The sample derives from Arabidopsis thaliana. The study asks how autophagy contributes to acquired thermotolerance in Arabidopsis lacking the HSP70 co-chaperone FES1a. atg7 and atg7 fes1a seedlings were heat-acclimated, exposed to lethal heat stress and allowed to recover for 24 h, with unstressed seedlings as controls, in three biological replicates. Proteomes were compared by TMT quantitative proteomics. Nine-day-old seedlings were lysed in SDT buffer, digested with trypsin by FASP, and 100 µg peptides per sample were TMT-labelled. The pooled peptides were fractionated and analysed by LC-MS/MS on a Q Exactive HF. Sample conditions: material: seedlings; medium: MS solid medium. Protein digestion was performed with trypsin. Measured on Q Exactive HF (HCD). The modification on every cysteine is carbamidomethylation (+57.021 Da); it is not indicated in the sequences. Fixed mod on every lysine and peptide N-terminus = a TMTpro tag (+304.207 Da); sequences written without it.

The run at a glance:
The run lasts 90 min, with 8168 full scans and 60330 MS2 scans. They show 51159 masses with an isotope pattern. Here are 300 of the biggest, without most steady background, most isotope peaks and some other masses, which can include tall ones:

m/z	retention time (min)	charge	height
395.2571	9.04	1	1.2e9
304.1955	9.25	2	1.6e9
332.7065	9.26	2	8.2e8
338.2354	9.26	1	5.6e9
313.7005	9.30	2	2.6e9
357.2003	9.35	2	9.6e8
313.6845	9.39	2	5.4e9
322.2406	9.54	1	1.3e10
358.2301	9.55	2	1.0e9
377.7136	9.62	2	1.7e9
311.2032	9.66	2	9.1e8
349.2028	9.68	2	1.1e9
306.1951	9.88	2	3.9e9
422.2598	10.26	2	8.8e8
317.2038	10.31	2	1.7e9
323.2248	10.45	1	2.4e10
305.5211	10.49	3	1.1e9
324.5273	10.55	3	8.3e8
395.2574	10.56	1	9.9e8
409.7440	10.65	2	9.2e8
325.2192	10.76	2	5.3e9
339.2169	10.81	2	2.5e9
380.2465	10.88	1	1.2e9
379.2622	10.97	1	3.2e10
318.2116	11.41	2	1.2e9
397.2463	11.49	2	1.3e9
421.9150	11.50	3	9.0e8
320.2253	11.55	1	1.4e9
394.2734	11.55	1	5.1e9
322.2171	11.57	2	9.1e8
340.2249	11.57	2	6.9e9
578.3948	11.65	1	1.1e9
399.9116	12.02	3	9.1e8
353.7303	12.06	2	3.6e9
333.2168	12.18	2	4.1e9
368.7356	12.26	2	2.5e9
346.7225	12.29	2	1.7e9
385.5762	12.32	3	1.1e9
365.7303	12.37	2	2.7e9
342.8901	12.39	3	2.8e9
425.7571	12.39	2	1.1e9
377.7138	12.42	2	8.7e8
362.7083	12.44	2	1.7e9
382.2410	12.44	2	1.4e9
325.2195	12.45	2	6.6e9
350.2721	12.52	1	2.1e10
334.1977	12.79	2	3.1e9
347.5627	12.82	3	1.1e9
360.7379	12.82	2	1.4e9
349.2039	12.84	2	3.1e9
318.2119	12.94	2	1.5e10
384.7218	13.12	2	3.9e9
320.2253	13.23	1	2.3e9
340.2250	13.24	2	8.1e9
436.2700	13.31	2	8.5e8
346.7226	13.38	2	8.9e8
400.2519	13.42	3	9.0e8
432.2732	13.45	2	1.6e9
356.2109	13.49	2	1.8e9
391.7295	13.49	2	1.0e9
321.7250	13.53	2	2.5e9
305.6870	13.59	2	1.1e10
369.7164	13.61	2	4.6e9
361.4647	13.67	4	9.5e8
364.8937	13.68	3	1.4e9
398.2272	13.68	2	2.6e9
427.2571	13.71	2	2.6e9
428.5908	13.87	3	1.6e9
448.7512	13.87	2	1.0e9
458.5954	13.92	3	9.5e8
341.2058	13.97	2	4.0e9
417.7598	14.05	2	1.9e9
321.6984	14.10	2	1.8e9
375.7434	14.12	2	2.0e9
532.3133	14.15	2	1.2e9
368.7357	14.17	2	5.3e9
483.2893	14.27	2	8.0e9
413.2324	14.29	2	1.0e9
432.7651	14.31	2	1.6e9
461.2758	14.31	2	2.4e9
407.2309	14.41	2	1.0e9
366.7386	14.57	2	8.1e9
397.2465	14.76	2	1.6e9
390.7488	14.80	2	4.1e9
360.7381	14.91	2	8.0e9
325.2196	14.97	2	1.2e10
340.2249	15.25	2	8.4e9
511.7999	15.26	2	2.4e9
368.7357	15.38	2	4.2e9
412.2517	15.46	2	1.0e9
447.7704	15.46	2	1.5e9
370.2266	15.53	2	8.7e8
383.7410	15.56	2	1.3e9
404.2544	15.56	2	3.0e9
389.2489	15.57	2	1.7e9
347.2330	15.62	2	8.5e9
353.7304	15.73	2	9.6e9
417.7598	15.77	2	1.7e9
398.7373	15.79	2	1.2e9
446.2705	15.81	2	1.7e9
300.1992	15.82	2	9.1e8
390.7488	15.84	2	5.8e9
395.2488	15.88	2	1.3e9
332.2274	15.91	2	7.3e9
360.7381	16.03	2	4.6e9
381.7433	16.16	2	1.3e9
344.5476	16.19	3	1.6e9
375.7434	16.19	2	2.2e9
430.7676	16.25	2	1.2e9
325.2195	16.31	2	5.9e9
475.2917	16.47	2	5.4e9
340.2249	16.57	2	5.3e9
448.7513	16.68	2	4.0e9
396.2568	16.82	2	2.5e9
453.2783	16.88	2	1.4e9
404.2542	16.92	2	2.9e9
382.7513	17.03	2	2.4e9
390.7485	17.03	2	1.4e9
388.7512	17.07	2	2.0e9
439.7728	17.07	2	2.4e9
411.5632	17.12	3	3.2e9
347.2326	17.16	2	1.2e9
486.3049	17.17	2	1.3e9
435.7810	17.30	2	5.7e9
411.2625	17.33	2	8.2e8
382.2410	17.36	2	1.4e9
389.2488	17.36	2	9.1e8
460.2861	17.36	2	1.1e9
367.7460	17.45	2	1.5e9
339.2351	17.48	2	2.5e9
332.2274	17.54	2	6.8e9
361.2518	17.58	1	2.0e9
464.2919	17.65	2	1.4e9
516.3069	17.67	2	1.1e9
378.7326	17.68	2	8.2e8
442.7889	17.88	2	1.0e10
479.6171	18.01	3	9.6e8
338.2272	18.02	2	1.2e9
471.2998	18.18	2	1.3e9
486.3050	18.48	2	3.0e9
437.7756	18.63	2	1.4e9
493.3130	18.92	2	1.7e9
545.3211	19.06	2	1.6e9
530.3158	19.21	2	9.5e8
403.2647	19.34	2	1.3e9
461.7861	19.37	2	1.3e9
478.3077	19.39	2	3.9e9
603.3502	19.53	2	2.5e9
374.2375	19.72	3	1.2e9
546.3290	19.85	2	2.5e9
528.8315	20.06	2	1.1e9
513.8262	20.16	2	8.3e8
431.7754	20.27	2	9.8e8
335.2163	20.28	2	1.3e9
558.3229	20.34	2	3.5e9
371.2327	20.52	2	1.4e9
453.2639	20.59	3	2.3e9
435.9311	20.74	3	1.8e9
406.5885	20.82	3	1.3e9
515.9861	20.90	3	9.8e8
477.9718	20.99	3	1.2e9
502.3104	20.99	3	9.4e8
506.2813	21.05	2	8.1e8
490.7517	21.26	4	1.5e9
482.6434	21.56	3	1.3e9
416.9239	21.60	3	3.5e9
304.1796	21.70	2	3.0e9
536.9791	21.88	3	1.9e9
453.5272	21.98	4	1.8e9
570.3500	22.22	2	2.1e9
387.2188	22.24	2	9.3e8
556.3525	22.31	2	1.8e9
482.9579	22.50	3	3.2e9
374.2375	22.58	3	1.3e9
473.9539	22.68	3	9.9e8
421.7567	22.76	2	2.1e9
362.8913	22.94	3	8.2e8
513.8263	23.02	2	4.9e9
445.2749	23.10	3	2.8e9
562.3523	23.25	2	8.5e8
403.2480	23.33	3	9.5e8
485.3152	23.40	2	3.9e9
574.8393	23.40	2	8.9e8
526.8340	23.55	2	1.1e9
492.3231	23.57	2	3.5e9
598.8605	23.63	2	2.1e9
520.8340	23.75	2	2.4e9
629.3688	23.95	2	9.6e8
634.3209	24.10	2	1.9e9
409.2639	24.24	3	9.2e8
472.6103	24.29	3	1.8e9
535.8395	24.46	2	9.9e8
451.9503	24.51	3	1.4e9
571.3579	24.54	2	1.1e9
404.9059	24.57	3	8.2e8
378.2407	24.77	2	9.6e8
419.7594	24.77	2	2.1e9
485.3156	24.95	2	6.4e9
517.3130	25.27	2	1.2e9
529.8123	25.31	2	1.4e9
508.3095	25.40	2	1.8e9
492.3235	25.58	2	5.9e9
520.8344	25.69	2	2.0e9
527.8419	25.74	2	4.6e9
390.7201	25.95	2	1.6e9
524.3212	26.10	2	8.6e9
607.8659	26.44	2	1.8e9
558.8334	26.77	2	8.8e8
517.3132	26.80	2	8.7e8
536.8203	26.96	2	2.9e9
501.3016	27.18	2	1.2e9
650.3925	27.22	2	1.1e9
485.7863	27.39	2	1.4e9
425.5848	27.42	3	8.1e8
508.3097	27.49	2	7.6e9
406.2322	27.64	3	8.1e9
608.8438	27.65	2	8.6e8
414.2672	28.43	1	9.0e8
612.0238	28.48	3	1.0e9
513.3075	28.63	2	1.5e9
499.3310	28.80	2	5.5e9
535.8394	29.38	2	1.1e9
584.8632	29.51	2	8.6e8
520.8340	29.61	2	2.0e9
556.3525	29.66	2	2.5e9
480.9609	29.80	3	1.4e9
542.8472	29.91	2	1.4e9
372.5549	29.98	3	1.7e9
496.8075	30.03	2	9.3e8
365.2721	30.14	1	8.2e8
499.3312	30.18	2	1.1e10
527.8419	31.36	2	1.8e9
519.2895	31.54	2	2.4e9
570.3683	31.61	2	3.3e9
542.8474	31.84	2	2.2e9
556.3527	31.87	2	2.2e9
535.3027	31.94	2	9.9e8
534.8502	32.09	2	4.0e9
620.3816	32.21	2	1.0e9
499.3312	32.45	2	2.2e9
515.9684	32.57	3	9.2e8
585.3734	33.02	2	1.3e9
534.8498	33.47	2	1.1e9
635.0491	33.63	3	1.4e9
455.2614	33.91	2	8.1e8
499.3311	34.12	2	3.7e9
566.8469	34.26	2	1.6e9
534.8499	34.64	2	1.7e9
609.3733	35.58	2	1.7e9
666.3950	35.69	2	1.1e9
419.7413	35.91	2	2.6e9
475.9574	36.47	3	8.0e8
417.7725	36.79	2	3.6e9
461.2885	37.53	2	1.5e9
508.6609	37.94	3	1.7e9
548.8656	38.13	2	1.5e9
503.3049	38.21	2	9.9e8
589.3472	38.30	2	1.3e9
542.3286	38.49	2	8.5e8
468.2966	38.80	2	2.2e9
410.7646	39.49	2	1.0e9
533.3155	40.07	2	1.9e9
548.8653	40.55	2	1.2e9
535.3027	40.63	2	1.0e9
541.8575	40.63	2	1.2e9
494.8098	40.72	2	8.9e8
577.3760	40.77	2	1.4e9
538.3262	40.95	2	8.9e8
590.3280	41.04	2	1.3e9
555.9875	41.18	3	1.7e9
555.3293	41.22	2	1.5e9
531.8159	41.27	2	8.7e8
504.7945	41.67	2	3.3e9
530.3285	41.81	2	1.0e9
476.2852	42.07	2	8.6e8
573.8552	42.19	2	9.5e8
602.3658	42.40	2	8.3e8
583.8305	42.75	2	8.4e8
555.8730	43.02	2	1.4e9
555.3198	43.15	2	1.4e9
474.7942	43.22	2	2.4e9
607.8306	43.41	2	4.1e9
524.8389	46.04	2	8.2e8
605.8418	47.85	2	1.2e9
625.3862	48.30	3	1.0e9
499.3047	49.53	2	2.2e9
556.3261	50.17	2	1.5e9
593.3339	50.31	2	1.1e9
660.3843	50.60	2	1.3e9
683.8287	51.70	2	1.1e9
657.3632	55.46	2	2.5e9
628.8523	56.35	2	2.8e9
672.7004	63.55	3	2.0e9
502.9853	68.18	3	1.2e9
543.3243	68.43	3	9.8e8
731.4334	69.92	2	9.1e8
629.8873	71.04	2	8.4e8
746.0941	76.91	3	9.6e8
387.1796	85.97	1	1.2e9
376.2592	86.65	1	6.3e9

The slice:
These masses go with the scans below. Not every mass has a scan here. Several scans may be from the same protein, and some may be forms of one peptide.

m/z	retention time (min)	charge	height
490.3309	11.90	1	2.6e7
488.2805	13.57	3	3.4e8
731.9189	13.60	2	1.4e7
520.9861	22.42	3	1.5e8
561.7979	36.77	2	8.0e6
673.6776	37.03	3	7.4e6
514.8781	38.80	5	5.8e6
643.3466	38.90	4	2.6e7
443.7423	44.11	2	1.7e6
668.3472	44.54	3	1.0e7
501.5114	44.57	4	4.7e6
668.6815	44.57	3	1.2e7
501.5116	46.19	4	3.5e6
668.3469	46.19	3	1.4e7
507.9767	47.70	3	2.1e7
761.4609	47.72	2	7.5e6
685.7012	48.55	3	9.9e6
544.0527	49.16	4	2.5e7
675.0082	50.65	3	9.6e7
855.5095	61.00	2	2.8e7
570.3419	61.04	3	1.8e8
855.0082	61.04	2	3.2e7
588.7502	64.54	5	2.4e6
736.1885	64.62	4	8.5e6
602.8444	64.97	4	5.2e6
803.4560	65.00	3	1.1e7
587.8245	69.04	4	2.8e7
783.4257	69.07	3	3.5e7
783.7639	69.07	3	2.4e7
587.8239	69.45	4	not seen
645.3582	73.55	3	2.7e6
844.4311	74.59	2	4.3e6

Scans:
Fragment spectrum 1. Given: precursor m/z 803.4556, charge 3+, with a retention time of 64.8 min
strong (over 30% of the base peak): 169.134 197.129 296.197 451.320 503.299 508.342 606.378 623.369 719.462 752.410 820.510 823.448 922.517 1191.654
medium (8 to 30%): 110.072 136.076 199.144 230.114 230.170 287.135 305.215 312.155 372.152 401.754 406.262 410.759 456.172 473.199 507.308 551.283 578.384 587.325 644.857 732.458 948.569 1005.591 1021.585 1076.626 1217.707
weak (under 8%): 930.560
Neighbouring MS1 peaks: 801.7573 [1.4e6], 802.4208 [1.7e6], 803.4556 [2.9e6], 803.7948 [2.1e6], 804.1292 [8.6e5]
Best hit: TTVITQGADPVVVAEDGK
Confidence: very strong, 99%
Not ruled out: -
From: Adenosine kinase 1 (ADK1, Q9SF85) (or a close relative)
Fragment ions: 169.134 internal PV-CO, 197.129 internal PV, 199.144 internal VV, 230.114 internal TQ, 287.135 internal TQG, 296.197 internal PVV, 305.215 whole tag, 312.155 internal DPV, 372.152 internal QGAD, 406.262 b1, 451.320 y1, 507.308 b2, 508.342 y2, 578.384 a3, 606.378 b3, 623.369 y3, 719.462 b4, 752.410 y4, 820.510 b5, 823.448 y5, 922.517 y6, 930.560 b6-H2O, 948.569 b6, 1005.591 b7, 1021.585 y7, 1076.626 b8, 1191.654 b9, 1217.707 y9

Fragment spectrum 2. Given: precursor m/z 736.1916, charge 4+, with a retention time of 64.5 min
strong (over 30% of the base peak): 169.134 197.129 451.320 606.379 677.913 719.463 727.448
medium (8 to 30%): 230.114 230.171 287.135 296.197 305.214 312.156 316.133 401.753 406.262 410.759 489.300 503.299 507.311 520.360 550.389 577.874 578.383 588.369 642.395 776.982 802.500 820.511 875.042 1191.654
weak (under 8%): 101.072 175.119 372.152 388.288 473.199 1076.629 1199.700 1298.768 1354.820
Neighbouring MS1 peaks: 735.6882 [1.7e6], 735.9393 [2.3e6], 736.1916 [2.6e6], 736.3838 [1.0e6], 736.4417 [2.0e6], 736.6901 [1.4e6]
Best hit: TTVITQGADPVVVAEDGKVK as its M+2 isotope
Confidence: very strong, 99%
Not ruled out: -
From: Adenosine kinase 1 (ADK1, Q9SF85) (or a close relative)
Fragment ions: 101.072 imm. Q, 169.134 internal PV-CO, 197.129 internal PV, 230.114 internal TQ, 287.135 internal TQG, 296.197 internal PVV, 305.214 whole tag, 312.156 internal DPV, 372.152 internal QGAD, 406.262 b1, 451.320 y1, 489.300 b2-H2O, 507.311 b2, 520.360 y4++, 550.389 y2, 577.874 y5++, 578.383 a3, 588.369 b3-H2O, 606.379 b3, 642.395 y6++, 677.913 y7++, 719.463 b4, 727.448 y8++, 776.982 y9++, 802.500 b5-H2O, 820.511 b5, 875.042 y11++, 1076.629 b8, 1191.654 b9, 1354.820 y7

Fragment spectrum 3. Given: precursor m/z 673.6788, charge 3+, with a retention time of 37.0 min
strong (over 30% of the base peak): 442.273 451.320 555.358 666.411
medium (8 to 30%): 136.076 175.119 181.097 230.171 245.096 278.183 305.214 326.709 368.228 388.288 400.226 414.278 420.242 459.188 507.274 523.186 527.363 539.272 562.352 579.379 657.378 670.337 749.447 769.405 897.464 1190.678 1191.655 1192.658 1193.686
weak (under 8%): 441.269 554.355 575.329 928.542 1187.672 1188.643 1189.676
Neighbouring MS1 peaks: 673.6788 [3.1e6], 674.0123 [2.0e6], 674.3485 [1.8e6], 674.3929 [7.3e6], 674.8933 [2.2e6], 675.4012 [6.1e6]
Best hit: HLPM[Oxidation]YDEM[Oxidation]SQK
Confidence: very strong, 99%
Not ruled out: -
From: Adenosine kinase 1 (ADK1, Q9SF85)
Fragment ions: 136.076 imm. Y, 245.096 internal PM[Oxidation], 278.183 b2++, 305.214 whole tag, 326.709 b3++, 400.226 b4++, 414.278 a1, 442.273 b1, 451.320 y1, 523.186 internal PM[Oxidation]YD, 527.363 a2, 539.272 b6++, 555.358 b2, 562.352 y2-NH3, 579.379 y2, 666.411 y3, 749.447 y4-CH4SO

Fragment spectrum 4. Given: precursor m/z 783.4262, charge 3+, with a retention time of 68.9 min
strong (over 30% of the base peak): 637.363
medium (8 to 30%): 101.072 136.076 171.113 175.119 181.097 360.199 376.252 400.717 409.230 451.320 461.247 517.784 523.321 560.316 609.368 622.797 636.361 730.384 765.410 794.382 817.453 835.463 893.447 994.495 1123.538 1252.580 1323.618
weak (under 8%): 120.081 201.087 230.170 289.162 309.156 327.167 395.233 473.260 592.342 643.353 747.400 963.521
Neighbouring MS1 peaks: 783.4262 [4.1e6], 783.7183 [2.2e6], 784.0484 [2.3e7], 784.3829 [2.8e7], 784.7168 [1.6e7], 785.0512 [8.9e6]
Best hit: VHGWETDDVEQIAIK
Confidence: weak, 60%
Not ruled out: -
From: Adenosine kinase 1 (ADK1, Q9SF85), if the peptide is right
Fragment ions: 101.072 imm. Q, 451.320 y1, 622.797 b8++
Looks chimeric with: AFNPTQAEETYSM[Oxidation]VTANR [z=3] - 175.119 y1, 289.162 y2, 360.199 y3, 461.247 y4, 523.321 b2, 560.316 y5, 637.363 b3, 794.382 y7, 835.463 b5, 963.521 b6

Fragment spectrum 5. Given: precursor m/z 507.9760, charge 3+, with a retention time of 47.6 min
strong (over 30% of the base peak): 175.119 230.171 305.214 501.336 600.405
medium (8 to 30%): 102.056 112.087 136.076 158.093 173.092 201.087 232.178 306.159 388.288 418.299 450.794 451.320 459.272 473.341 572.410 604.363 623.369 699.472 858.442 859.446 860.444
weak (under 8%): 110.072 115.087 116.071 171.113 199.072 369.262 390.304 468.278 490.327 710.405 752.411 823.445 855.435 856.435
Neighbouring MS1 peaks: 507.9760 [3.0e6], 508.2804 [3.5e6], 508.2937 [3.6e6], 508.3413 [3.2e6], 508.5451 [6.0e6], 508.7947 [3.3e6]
Compared with scan 1, the neutral mass is about 886.44 Da lighter. Recurring here: scan 1's y1, y3, y4 and y5.
Best hit: PVVVAEDGK
Confidence: very strong, 99%
Not ruled out: -
From: Adenosine kinase 1 (ADK1, Q9SF85) (or a close relative)
Fragment ions: 102.056 imm. E, 305.214 whole tag, 451.320 y1, 473.341 a2, 490.327 y2-H2O, 501.336 b2, 572.410 a3, 600.405 b3, 623.369 y3, 699.472 b4, 752.411 y4, 823.445 y5

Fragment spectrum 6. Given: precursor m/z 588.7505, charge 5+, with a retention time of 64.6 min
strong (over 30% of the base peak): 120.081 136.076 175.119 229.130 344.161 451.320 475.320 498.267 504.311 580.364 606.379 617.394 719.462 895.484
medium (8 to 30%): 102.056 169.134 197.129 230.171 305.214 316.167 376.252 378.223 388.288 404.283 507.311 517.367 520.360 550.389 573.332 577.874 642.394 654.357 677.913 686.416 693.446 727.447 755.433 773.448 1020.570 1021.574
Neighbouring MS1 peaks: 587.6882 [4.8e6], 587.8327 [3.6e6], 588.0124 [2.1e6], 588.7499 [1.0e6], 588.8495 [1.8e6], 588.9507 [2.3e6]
Against scan 1, this peptide measures about 531.37 Da heavier. The peaks in common include scan 1's b2, b3, b4 and y1.
Best hit: TTVITQGADPVVVAEDGKVK
Confidence: very strong, 99%
Not ruled out: -
From: Adenosine kinase 1 (ADK1, Q9SF85) (or a close relative)
Fragment ions: 102.056 imm. E, 305.214 whole tag, 451.320 y1, 507.311 b2, 520.360 y4++, 550.389 y2, 577.874 y5++, 606.379 b3, 642.394 y6++, 677.913 y7++, 719.462 b4, 727.447 y8++
Looks chimeric with: GGPGLSVEALEK [z=3] - 573.332 b4, 580.364 y2, 686.416 b5, 693.446 y3, 773.448 b6

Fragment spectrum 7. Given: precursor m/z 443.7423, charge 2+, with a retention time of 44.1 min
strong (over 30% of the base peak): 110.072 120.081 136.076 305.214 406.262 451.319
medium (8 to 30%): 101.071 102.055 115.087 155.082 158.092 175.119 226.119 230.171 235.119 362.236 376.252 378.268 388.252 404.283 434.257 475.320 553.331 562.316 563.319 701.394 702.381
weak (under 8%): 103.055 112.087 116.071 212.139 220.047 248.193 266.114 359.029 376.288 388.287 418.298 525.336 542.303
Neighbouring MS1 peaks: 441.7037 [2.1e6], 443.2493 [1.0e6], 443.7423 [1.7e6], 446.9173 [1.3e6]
Best hit: not identified

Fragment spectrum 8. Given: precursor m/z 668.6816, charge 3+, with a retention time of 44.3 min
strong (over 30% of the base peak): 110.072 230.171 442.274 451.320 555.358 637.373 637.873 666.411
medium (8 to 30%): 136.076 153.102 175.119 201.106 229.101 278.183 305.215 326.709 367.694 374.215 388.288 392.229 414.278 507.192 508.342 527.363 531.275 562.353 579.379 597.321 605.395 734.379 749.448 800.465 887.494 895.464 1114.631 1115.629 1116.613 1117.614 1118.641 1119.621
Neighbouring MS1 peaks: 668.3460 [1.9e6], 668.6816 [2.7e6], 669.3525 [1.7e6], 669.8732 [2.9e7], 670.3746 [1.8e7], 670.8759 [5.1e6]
Best hit: HLPMYDEM[Oxidation]SQK as its M+1 isotope
Confidence: very strong, 99%
Not ruled out: -
From: Adenosine kinase 1 (ADK1, Q9SF85)
Fragment ions: 110.072 imm. H, 136.076 imm. Y, 201.106 internal PM-CO, 229.101 internal PM, 278.183 b2++, 305.215 whole tag, 326.709 b3++, 392.229 b4++, 414.278 a1, 442.274 b1, 451.320 y1, 507.192 internal PMYD, 527.363 a2, 531.275 b6++, 555.358 b2, 562.353 y2-NH3, 579.379 y2, 666.411 y3, 749.448 y4-CH4SO

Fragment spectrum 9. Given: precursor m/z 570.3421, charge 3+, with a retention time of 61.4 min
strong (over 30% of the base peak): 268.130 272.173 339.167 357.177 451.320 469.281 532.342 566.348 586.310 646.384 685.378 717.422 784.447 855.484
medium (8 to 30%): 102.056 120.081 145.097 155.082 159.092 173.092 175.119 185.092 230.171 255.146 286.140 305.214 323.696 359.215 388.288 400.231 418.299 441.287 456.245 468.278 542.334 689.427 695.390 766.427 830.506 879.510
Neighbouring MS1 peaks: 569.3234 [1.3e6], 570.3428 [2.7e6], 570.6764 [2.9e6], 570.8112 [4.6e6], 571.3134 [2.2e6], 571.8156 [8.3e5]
Best hit: LNNAILAEDK
Confidence: very strong, 99%
Not ruled out: -
From: Adenosine kinase 1 (ADK1, Q9SF85) (or a close relative)
Fragment ions: 102.056 imm. E, 305.214 whole tag, 418.299 b1, 451.320 y1, 532.342 b2, 566.348 y2, 646.384 b3, 689.427 a4, 695.390 y3, 717.422 b4, 766.427 y4, 830.506 b5, 879.510 y5

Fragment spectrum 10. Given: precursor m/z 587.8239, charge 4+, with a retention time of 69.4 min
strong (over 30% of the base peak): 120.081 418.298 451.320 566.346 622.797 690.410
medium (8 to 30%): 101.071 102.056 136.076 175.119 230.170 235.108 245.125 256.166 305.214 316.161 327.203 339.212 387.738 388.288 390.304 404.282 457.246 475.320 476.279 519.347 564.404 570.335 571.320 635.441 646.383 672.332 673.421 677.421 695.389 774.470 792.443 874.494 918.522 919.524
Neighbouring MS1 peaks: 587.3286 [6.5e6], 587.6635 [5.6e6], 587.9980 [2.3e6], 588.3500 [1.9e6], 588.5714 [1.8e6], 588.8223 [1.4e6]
Best hit: VHGWETDDVEQIAIK
Confidence: very strong, 99%
Not ruled out: -
From: Adenosine kinase 1 (ADK1, Q9SF85)
Fragment ions: 101.071 imm. Q, 102.056 imm. E, 305.214 whole tag, 404.282 b1, 451.320 y1, 457.246 b5++, 564.404 y2, 622.797 b8++, 635.441 y3, 672.332 b9++

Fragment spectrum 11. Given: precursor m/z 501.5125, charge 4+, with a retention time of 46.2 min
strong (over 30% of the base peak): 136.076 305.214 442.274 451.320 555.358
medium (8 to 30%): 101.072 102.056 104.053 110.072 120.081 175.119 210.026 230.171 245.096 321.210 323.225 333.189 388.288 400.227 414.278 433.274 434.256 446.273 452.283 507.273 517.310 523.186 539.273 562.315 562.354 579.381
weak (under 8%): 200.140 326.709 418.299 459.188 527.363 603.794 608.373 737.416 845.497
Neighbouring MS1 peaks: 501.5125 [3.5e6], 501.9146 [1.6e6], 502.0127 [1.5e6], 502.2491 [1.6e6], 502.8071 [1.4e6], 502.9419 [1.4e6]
Compared with scan 3, the neutral mass is about 15.99 Da lighter. The peaks in common include that scan's b1, b2, b3++, b4++, b6++, y1 and y2.
Best hit: HLPM[Oxidation]YDEMSQK
Confidence: very strong, 99%
Not ruled out: -
From: Adenosine kinase 1 (ADK1, Q9SF85)
Fragment ions: 101.072 imm. Q, 102.056 imm. E, 104.053 imm. M, 110.072 imm. H, 136.076 imm. Y, 245.096 internal PM[Oxidation], 305.214 whole tag, 326.709 b3++, 400.227 b4++, 414.278 a1, 442.274 b1, 451.320 y1, 523.186 internal PM[Oxidation]YD, 527.363 a2, 539.273 b6++, 555.358 b2, 562.354 y2-NH3, 579.381 y2, 603.794 b7++

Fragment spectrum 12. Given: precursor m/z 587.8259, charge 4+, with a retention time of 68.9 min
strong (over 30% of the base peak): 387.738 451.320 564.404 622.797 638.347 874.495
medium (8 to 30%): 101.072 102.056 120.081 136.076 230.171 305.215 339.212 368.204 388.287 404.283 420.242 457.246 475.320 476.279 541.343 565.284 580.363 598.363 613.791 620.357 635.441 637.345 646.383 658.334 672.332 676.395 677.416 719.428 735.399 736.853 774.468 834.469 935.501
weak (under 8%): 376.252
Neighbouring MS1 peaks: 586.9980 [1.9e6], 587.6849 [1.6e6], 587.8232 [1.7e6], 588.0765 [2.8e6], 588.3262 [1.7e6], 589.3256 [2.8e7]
The same precursor as scan 10. Shared peaks include that scan's b1, b5++, b8++, b9++, y1, y2 and y3.
Best hit: VHGWETDDVEQIAIK
Confidence: very strong, 99%
Not ruled out: -
From: Adenosine kinase 1 (ADK1, Q9SF85)
Fragment ions: 101.072 imm. Q, 102.056 imm. E, 305.215 whole tag, 404.283 b1, 451.320 y1, 457.246 b5++, 541.343 b2, 564.404 y2, 565.284 b7++, 598.363 b3, 613.791 b8-H2O++, 622.797 b8++, 635.441 y3, 672.332 b9++, 736.853 b10++
Looks chimeric with: GNLGIDLPPEK [z=3] - 476.279 b2, 580.363 y2, 646.383 b4, 677.416 y3, 774.468 y4, 874.495 b6

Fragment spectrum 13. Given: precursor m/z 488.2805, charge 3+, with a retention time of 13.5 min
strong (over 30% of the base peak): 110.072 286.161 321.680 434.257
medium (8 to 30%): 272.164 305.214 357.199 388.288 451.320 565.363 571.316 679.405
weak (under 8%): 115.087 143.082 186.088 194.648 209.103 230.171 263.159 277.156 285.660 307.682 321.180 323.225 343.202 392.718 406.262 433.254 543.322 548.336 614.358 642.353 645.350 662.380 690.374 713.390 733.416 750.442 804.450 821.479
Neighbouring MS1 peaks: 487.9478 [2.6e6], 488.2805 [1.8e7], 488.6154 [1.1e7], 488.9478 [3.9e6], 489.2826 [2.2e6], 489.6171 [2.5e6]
Best hit: EHAAANNK
Confidence: very strong, 99%
Not ruled out: -
From: Adenosine kinase 1 (ADK1, Q9SF85) (or a close relative)
Fragment ions: 110.072 imm. H, 115.087 internal AA-CO, 143.082 internal AA, 186.088 internal AN, 209.103 internal HA, 277.156 b2-H2O++, 286.161 b2++, 305.214 whole tag, 321.680 b3++, 357.199 b4++, 392.718 b5++, 406.262 a1, 434.257 b1, 451.320 y1, 543.322 a2, 548.336 y2-NH3, 565.363 y2, 571.316 b2, 614.358 a3, 642.353 b3, 662.380 y3-NH3, 679.405 y3, 713.390 b4, 733.416 y4-NH3, 750.442 y4, 804.450 y5-NH3, 821.479 y5

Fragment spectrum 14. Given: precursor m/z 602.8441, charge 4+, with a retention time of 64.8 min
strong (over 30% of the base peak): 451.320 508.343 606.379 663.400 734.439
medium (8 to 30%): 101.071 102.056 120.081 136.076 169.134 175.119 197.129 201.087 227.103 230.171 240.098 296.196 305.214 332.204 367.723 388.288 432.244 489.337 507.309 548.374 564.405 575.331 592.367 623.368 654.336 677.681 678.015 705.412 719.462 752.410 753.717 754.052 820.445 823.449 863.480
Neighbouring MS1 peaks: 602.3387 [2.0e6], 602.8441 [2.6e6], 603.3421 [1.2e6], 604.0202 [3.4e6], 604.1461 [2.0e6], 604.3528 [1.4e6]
The same neutral mass as scan 1, at another charge and at about the same time. The peaks in common include scan 1's b2, b3, b4, y1, y2, y3, y4 and y5.
Best hit: TTVITQGADPVVVAEDGK
Confidence: strong, 90%
Not ruled out: -
From: Adenosine kinase 1 (ADK1, Q9SF85) (or a close relative)
Fragment ions: 101.071 imm. Q, 102.056 imm. E, 296.196 internal PVV, 305.214 whole tag, 451.320 y1, 507.309 b2, 508.343 y2, 606.379 b3, 623.368 y3, 719.462 b4, 752.410 y4, 823.449 y5

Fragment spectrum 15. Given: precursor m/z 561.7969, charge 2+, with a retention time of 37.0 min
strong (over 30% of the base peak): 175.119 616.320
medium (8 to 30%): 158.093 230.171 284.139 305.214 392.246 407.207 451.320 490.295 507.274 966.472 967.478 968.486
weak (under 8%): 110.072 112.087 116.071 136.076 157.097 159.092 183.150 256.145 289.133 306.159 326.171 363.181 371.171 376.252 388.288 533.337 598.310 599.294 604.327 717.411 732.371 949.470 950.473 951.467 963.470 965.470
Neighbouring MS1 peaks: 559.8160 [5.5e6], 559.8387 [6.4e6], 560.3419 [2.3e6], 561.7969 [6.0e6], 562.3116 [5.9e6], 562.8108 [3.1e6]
Best hit: SDPWSAR
Confidence: moderate, 80%
Not ruled out: -
From: Tobamovirus multiplication protein 2A (TOM2A, Q9C5W7), if the peptide is right
Fragment ions: 112.087 imm. R-NH3, 158.093 y1-NH3, 159.092 imm. W, 175.119 y1, 256.145 internal PW-CO, 284.139 internal PW, 305.214 whole tag, 371.171 internal PWS, 392.246 b1, 507.274 b2, 598.310 y5-H2O, 599.294 y5-NH3, 604.327 b3, 616.320 y5

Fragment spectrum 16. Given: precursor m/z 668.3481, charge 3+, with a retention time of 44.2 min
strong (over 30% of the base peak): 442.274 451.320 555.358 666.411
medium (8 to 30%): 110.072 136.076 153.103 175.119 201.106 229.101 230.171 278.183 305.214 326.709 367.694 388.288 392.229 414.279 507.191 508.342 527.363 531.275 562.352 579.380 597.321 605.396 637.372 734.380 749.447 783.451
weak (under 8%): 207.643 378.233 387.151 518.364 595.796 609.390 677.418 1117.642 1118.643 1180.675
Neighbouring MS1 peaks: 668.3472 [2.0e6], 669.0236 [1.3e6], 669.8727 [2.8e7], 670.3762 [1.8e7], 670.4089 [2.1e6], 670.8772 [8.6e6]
Same neutral mass as scan 11, in a different charge state, but 2 min earlier. A modification may sit on another residue here, which would move the fragments between the two sites. Recurring here: scan 11's b1, b2, b3++, y1 and y2.
Best hit: HLPMYDEM[Oxidation]SQK
Confidence: very strong, 99%
Not ruled out: -
From: Adenosine kinase 1 (ADK1, Q9SF85)
Fragment ions: 110.072 imm. H, 136.076 imm. Y, 201.106 internal PM-CO, 229.101 internal PM, 278.183 b2++, 305.214 whole tag, 326.709 b3++, 392.229 b4++, 414.279 a1, 442.274 b1, 451.320 y1, 507.191 internal PMYD, 527.363 a2, 531.275 b6++, 555.358 b2, 562.352 y2-NH3, 579.380 y2, 595.796 b7++, 666.411 y3, 749.447 y4-CH4SO, 783.451 b4

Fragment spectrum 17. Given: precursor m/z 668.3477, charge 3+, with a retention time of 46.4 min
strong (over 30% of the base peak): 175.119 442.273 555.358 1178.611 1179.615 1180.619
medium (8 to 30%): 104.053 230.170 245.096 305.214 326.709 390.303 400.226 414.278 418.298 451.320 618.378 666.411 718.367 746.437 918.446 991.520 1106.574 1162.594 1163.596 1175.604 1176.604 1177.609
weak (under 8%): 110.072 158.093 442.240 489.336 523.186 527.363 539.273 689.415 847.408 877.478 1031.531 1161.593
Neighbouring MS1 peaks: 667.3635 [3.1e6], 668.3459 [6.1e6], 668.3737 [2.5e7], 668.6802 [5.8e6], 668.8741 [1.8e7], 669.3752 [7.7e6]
The same neutral mass as scan 11, in a different charge state and at about the same time. Shared peaks include that scan's b1, b2, b3++, b4++, b6++ and y1.
Best hit: HLPM[Oxidation]YDEMSQK
Confidence: very strong, 98%
Not ruled out: -
From: Adenosine kinase 1 (ADK1, Q9SF85)
Fragment ions: 104.053 imm. M, 110.072 imm. H, 305.214 whole tag, 326.709 b3++, 400.226 b4++, 414.278 a1, 442.273 b1, 451.320 y1, 523.186 internal PM[Oxidation]YD, 527.363 a2, 539.273 b6++, 555.358 b2, 666.411 y3

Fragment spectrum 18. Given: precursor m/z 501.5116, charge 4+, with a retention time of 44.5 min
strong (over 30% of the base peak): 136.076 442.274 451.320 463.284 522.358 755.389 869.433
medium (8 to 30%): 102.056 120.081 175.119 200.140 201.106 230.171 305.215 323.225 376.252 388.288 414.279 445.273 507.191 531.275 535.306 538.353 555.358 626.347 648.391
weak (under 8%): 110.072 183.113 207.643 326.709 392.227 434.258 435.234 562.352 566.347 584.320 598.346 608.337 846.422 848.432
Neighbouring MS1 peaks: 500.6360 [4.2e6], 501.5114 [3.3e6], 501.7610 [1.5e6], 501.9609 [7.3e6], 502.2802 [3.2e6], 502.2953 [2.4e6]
Same precursor as scan 11, but 2 min earlier. A modification may sit on another residue here, which would move the fragments between the two sites. Recurring here: that scan's b1, b2, b3++ and y1.
Best hit: HLPMYDEM[Oxidation]SQK
Confidence: very strong, 98%
Not ruled out: -
From: Adenosine kinase 1 (ADK1, Q9SF85)
Fragment ions: 102.056 imm. E, 110.072 imm. H, 136.076 imm. Y, 305.215 whole tag, 326.709 b3++, 392.227 b4++, 414.279 a1, 442.274 b1, 451.320 y1, 507.191 internal PMYD, 531.275 b6++, 555.358 b2, 562.352 y2-NH3

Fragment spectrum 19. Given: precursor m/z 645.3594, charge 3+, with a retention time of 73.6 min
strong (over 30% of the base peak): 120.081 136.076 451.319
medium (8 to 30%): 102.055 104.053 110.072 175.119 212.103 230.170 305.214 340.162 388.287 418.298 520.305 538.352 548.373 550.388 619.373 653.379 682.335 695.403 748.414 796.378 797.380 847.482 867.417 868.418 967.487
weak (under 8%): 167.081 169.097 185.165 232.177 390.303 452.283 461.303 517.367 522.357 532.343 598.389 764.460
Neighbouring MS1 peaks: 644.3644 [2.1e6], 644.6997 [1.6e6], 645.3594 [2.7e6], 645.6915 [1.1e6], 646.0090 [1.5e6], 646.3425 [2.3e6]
Best hit: SQVEVMEFEVK as its M+1 isotope
Confidence: very strong, 99%
Not ruled out: -
From: Transmembrane emp24 domain-containing protein p24delta10 (At1g69460, Q8VY92)
Fragment ions: 102.055 imm. E, 104.053 imm. M, 120.081 imm. F, 305.214 whole tag, 451.319 y1, 520.305 b2, 550.388 y2, 619.373 b3, 748.414 b4, 847.482 b5

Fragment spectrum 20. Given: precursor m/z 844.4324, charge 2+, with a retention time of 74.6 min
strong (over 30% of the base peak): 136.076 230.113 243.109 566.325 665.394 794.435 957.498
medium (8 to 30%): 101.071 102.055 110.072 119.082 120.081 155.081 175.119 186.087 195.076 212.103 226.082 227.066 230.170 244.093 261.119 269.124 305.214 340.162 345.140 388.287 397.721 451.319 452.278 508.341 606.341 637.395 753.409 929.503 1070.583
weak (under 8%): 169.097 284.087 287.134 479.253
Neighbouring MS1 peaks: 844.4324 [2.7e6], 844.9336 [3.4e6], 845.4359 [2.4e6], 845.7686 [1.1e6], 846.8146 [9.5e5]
Best hit: FNVEYIAGGATQN
Confidence: very strong, 99%
Not ruled out: -
From: Adenosine kinase 1 (ADK1, Q9SF85) (or a close relative)
Fragment ions: 101.071 imm. Q, 102.055 imm. E, 120.081 imm. F, 136.076 imm. Y, 186.087 internal AGG, 212.103 internal TQ-H2O, 230.113 internal TQ, 243.109 y2-H2O, 244.093 y2-NH3, 261.119 y2, 287.134 internal GGAT, 305.214 whole tag, 345.140 y3-NH3, 452.278 b1, 566.325 b2, 637.395 a3, 665.394 b3, 794.435 b4, 929.503 a5, 957.498 b5, 1070.583 b6

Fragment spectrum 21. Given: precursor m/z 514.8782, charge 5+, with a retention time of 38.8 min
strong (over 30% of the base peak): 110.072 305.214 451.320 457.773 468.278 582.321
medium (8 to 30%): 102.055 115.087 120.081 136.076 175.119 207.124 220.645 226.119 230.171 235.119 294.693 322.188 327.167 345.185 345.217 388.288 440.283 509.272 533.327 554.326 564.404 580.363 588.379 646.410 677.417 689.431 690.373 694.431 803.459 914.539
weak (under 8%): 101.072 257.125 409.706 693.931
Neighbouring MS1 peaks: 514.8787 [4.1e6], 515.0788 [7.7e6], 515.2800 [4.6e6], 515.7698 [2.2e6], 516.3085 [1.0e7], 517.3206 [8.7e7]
Best hit: YNIDNPHEGQALPQTHK
Confidence: strong, 90%
Not ruled out: -
From: Transmembrane emp24 domain-containing protein p24delta10 (At1g69460, Q8VY92)
Fragment ions: 101.072 imm. Q, 102.055 imm. E, 110.072 imm. H, 136.076 imm. Y, 207.124 internal PH-CO, 226.119 internal PQ, 235.119 internal PH, 257.125 internal GQA, 294.693 y2++, 305.214 whole tag, 327.167 internal PQT, 345.217 y3++, 440.283 a1, 451.320 y1, 457.773 y5++, 468.278 b1, 554.326 a2, 582.321 b2, 588.379 y2, 689.431 y3, 914.539 y5

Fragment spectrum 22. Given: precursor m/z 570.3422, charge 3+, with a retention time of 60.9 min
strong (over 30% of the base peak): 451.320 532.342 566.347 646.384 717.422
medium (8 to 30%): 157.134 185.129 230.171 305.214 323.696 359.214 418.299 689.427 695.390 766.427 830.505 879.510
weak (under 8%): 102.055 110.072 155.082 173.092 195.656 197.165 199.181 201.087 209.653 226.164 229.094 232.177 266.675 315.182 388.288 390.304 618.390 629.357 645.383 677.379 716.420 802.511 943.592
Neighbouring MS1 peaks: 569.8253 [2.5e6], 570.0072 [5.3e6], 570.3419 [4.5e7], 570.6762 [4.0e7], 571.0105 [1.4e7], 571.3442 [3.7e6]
Same precursor as scan 9. The peaks in common include that scan's b3, b4, b5, y1, y2, y3, y4 and y5.
Best hit: LNNAILAEDK
Confidence: very strong, 99%
Not ruled out: -
From: Adenosine kinase 1 (ADK1, Q9SF85) (or a close relative)
Fragment ions: 102.055 imm. E, 157.134 internal AI-CO, 173.092 internal AE-CO, 185.129 internal AI, 201.087 internal AE, 226.164 y1++, 229.094 internal NN, 305.214 whole tag, 390.304 a1, 418.299 b1, 451.320 y1, 532.342 b2, 566.347 y2, 618.390 a3, 629.357 b3-NH3, 646.384 b3, 677.379 y3-H2O, 689.427 a4, 695.390 y3, 717.422 b4, 766.427 y4, 802.511 a5, 830.505 b5, 879.510 y5, 943.592 b6

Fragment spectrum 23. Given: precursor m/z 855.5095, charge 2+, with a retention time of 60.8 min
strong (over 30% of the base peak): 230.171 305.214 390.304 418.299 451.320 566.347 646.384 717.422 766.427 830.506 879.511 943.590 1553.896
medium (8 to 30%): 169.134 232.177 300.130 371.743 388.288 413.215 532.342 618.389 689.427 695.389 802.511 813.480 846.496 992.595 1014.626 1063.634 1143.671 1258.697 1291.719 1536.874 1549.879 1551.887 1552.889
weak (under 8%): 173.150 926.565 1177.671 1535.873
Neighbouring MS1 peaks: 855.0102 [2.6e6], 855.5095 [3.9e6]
Best hit: LNNAILAEDK as its M+1 isotope
Confidence: very strong, 99%
Not ruled out: -
From: Adenosine kinase 1 (ADK1, Q9SF85) (or a close relative)
Fragment ions: 300.130 internal NNA, 305.214 whole tag, 390.304 a1, 413.215 internal NNAI, 418.299 b1, 451.320 y1, 532.342 b2, 566.347 y2, 618.389 a3, 646.384 b3, 689.427 a4, 695.389 y3, 717.422 b4, 766.427 y4, 802.511 a5, 813.480 b5-NH3, 830.506 b5, 846.496 precursor-NH3++, 879.511 y5, 926.565 b6-NH3, 943.590 b6, 992.595 y6, 1014.626 b7, 1063.634 y7, 1143.671 b8, 1177.671 y8, 1258.697 b9, 1291.719 y9

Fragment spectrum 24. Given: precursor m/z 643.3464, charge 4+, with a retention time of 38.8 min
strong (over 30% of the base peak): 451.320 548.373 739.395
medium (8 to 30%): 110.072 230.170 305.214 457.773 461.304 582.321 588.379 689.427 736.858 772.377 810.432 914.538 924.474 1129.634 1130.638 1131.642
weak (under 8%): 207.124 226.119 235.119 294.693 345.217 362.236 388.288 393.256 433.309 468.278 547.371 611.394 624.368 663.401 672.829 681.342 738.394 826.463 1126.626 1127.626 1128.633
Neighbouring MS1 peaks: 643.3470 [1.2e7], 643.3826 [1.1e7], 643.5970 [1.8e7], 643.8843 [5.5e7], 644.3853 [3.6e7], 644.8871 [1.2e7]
Same neutral mass as scan 21, in a different charge state and at about the same time. Recurring here: scan 21's b2, y1, y2, y2++, y3, y3++, y5 and y5++.
Best hit: YNIDNPHEGQALPQTHK
Confidence: very strong, 99%
Not ruled out: -
From: Transmembrane emp24 domain-containing protein p24delta10 (At1g69460, Q8VY92)
Fragment ions: 110.072 imm. H, 294.693 y2++, 305.214 whole tag, 345.217 y3++, 433.309 y1-H2O, 451.320 y1, 457.773 y5++, 468.278 b1, 582.321 b2, 588.379 y2, 672.829 b9++, 689.427 y3, 736.858 b10++, 772.377 b11++, 810.432 b4, 914.538 y5, 924.474 b5

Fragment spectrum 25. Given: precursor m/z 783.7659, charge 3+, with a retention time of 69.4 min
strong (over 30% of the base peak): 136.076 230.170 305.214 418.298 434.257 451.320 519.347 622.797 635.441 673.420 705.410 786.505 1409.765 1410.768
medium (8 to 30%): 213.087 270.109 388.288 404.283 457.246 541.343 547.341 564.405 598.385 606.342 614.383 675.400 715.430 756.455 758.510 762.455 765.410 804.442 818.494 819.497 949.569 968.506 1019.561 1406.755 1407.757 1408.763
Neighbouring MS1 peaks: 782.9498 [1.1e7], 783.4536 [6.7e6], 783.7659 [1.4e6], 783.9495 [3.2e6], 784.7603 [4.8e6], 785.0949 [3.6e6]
Best hit: VHGWETDDVEQIAIK as its M+1 isotope
Confidence: very strong, 99%
Not ruled out: -
From: Adenosine kinase 1 (ADK1, Q9SF85)
Fragment ions: 305.214 whole tag, 404.283 b1, 451.320 y1, 457.246 b5++, 541.343 b2, 564.405 y2, 622.797 b8++, 635.441 y3

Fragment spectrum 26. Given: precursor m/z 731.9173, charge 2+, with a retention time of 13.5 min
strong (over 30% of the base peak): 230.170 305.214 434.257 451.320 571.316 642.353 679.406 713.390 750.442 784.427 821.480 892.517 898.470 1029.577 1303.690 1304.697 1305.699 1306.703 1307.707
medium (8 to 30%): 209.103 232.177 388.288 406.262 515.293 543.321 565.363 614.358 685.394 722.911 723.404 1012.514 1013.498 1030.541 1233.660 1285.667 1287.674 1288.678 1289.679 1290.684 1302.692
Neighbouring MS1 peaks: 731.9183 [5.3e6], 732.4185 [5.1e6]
The same neutral mass as scan 13, at another charge and at about the same time. Recurring here: that scan's b2, b3, b4, y1, y2, y3, y4 and y5.
Best hit: EHAAANNK
Confidence: very strong, 99%
Not ruled out: -
From: Adenosine kinase 1 (ADK1, Q9SF85) (or a close relative)
Fragment ions: 209.103 internal HA, 305.214 whole tag, 406.262 a1, 434.257 b1, 451.320 y1, 515.293 y7++, 543.321 a2, 565.363 y2, 571.316 b2, 614.358 a3, 642.353 b3, 679.406 y3, 685.394 a4, 713.390 b4, 722.911 precursor-H2O++, 723.404 precursor-NH3++, 750.442 y4, 784.427 b5, 821.480 y5, 892.517 y6, 898.470 b6, 1012.514 b7, 1029.577 y7

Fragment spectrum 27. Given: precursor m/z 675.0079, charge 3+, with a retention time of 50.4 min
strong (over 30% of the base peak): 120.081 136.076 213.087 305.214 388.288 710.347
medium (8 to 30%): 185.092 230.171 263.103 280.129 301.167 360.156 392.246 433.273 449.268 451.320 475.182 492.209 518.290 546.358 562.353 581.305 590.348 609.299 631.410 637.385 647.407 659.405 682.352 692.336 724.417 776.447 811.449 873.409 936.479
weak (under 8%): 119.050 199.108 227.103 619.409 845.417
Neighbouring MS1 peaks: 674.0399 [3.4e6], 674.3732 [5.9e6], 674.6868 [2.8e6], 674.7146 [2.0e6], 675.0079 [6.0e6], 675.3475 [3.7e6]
Best hit: SGCTYPEKPDFN
Confidence: very strong, 99%
Not ruled out: -
From: Adenosine kinase 1 (ADK1, Q9SF85) (or a close relative)
Fragment ions: 120.081 imm. F, 136.076 imm. Y, 185.092 internal PD-CO, 199.108 internal PE-CO, 213.087 internal PD, 227.103 internal PE, 263.103 y2-NH3, 280.129 y2, 305.214 whole tag, 360.156 internal PDF, 392.246 b1, 449.268 b2, 475.182 y4-NH3, 492.209 y4, 562.353 internal EK, 581.305 a3, 609.299 b3, 659.405 internal PEK, 682.352 a4, 692.336 b4-H2O, 710.347 b4, 845.417 a5, 873.409 b5

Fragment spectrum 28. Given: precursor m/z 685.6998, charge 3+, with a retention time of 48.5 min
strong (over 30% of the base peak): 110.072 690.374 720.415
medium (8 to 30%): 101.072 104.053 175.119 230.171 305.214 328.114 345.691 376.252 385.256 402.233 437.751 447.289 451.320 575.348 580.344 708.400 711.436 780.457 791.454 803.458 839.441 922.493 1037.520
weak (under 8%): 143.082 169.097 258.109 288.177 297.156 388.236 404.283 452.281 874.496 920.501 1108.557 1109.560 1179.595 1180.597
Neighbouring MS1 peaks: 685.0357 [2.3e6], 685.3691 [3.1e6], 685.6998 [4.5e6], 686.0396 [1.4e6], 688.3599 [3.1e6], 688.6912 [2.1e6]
Best hit: FQQMPAQPNEEK
Confidence: very strong, 99%
Not ruled out: -
From: Tobamovirus multiplication protein 2A (TOM2A, Q9C5W7)
Fragment ions: 101.072 imm. Q, 104.053 imm. M, 305.214 whole tag, 451.320 y1, 452.281 b1, 580.344 b2, 708.400 b3, 839.441 b4, 920.501 y5

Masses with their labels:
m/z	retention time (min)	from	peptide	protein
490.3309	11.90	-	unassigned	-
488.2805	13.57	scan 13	EHAAANNK	ADK1 (or a close relative)
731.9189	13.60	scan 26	EHAAANNK	ADK1 (or a close relative)
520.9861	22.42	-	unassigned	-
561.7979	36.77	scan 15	SDPWSAR (uncertain)	TOM2A, if the peptide is right
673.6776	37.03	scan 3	HLPM[Oxidation]YDEM[Oxidation]SQK	ADK1
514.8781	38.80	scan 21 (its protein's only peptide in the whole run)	YNIDNPHEGQALPQTHK	At1g69460 (rests on one peptide)
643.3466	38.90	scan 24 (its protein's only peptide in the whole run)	YNIDNPHEGQALPQTHK	At1g69460 (rests on one peptide)
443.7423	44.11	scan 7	unassigned	-
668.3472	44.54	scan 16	HLPMYDEM[Oxidation]SQK	ADK1
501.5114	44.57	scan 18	HLPMYDEM[Oxidation]SQK	ADK1
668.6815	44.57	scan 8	HLPMYDEM[Oxidation]SQK as its M+1 isotope	ADK1
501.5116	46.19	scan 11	HLPM[Oxidation]YDEMSQK	ADK1
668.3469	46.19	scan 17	HLPM[Oxidation]YDEMSQK	ADK1
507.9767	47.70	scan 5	PVVVAEDGK	ADK1 (or a close relative)
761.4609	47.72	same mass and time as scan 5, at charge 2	PVVVAEDGK	ADK1 (or a close relative)
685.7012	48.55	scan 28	FQQMPAQPNEEK	TOM2A
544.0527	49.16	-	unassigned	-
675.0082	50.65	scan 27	SGCTYPEKPDFN	ADK1 (or a close relative)
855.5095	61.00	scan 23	LNNAILAEDK as its M+1 isotope	ADK1 (or a close relative)
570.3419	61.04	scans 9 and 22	LNNAILAEDK	ADK1 (or a close relative)
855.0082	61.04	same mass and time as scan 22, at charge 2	LNNAILAEDK	ADK1 (or a close relative)
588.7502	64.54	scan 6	TTVITQGADPVVVAEDGKVK	ADK1 (or a close relative)
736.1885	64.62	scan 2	TTVITQGADPVVVAEDGKVK as its M+2 isotope	ADK1 (or a close relative)
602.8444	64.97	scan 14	TTVITQGADPVVVAEDGK	ADK1 (or a close relative)
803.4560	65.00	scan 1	TTVITQGADPVVVAEDGK	ADK1 (or a close relative)
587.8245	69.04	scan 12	VHGWETDDVEQIAIK	ADK1
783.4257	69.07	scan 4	VHGWETDDVEQIAIK (uncertain)	ADK1, if the peptide is right
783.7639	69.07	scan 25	VHGWETDDVEQIAIK as its M+1 isotope	ADK1
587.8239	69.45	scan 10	VHGWETDDVEQIAIK	ADK1
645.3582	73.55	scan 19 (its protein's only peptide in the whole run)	SQVEVMEFEVK as its M+1 isotope	At1g69460 (rests on one peptide)
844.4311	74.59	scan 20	FNVEYIAGGATQN	ADK1 (or a close relative)

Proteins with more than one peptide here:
- Scans 1, 2, 3, 5, 6, 8, 9, 10, 11, 12, 13, 14, 16, 17, 18, 20, 22, 23, 25, 26 and 27: 9 peptides of Adenosine kinase 1 (ADK1, Q9SF85). These scans cover residues 36-69, 183-190, 232-246, 260-279 and 333-344 of its 344 residues. 7 of the peptides could also come from a close relative. Scan 4 may belong here too.
- Scans 19, 21 and 24: 2 peptides of Transmembrane emp24 domain-containing protein p24delta10 (At1g69460, Q8VY92). These scans cover residues 51-67 and 138-148 of its 214 residues.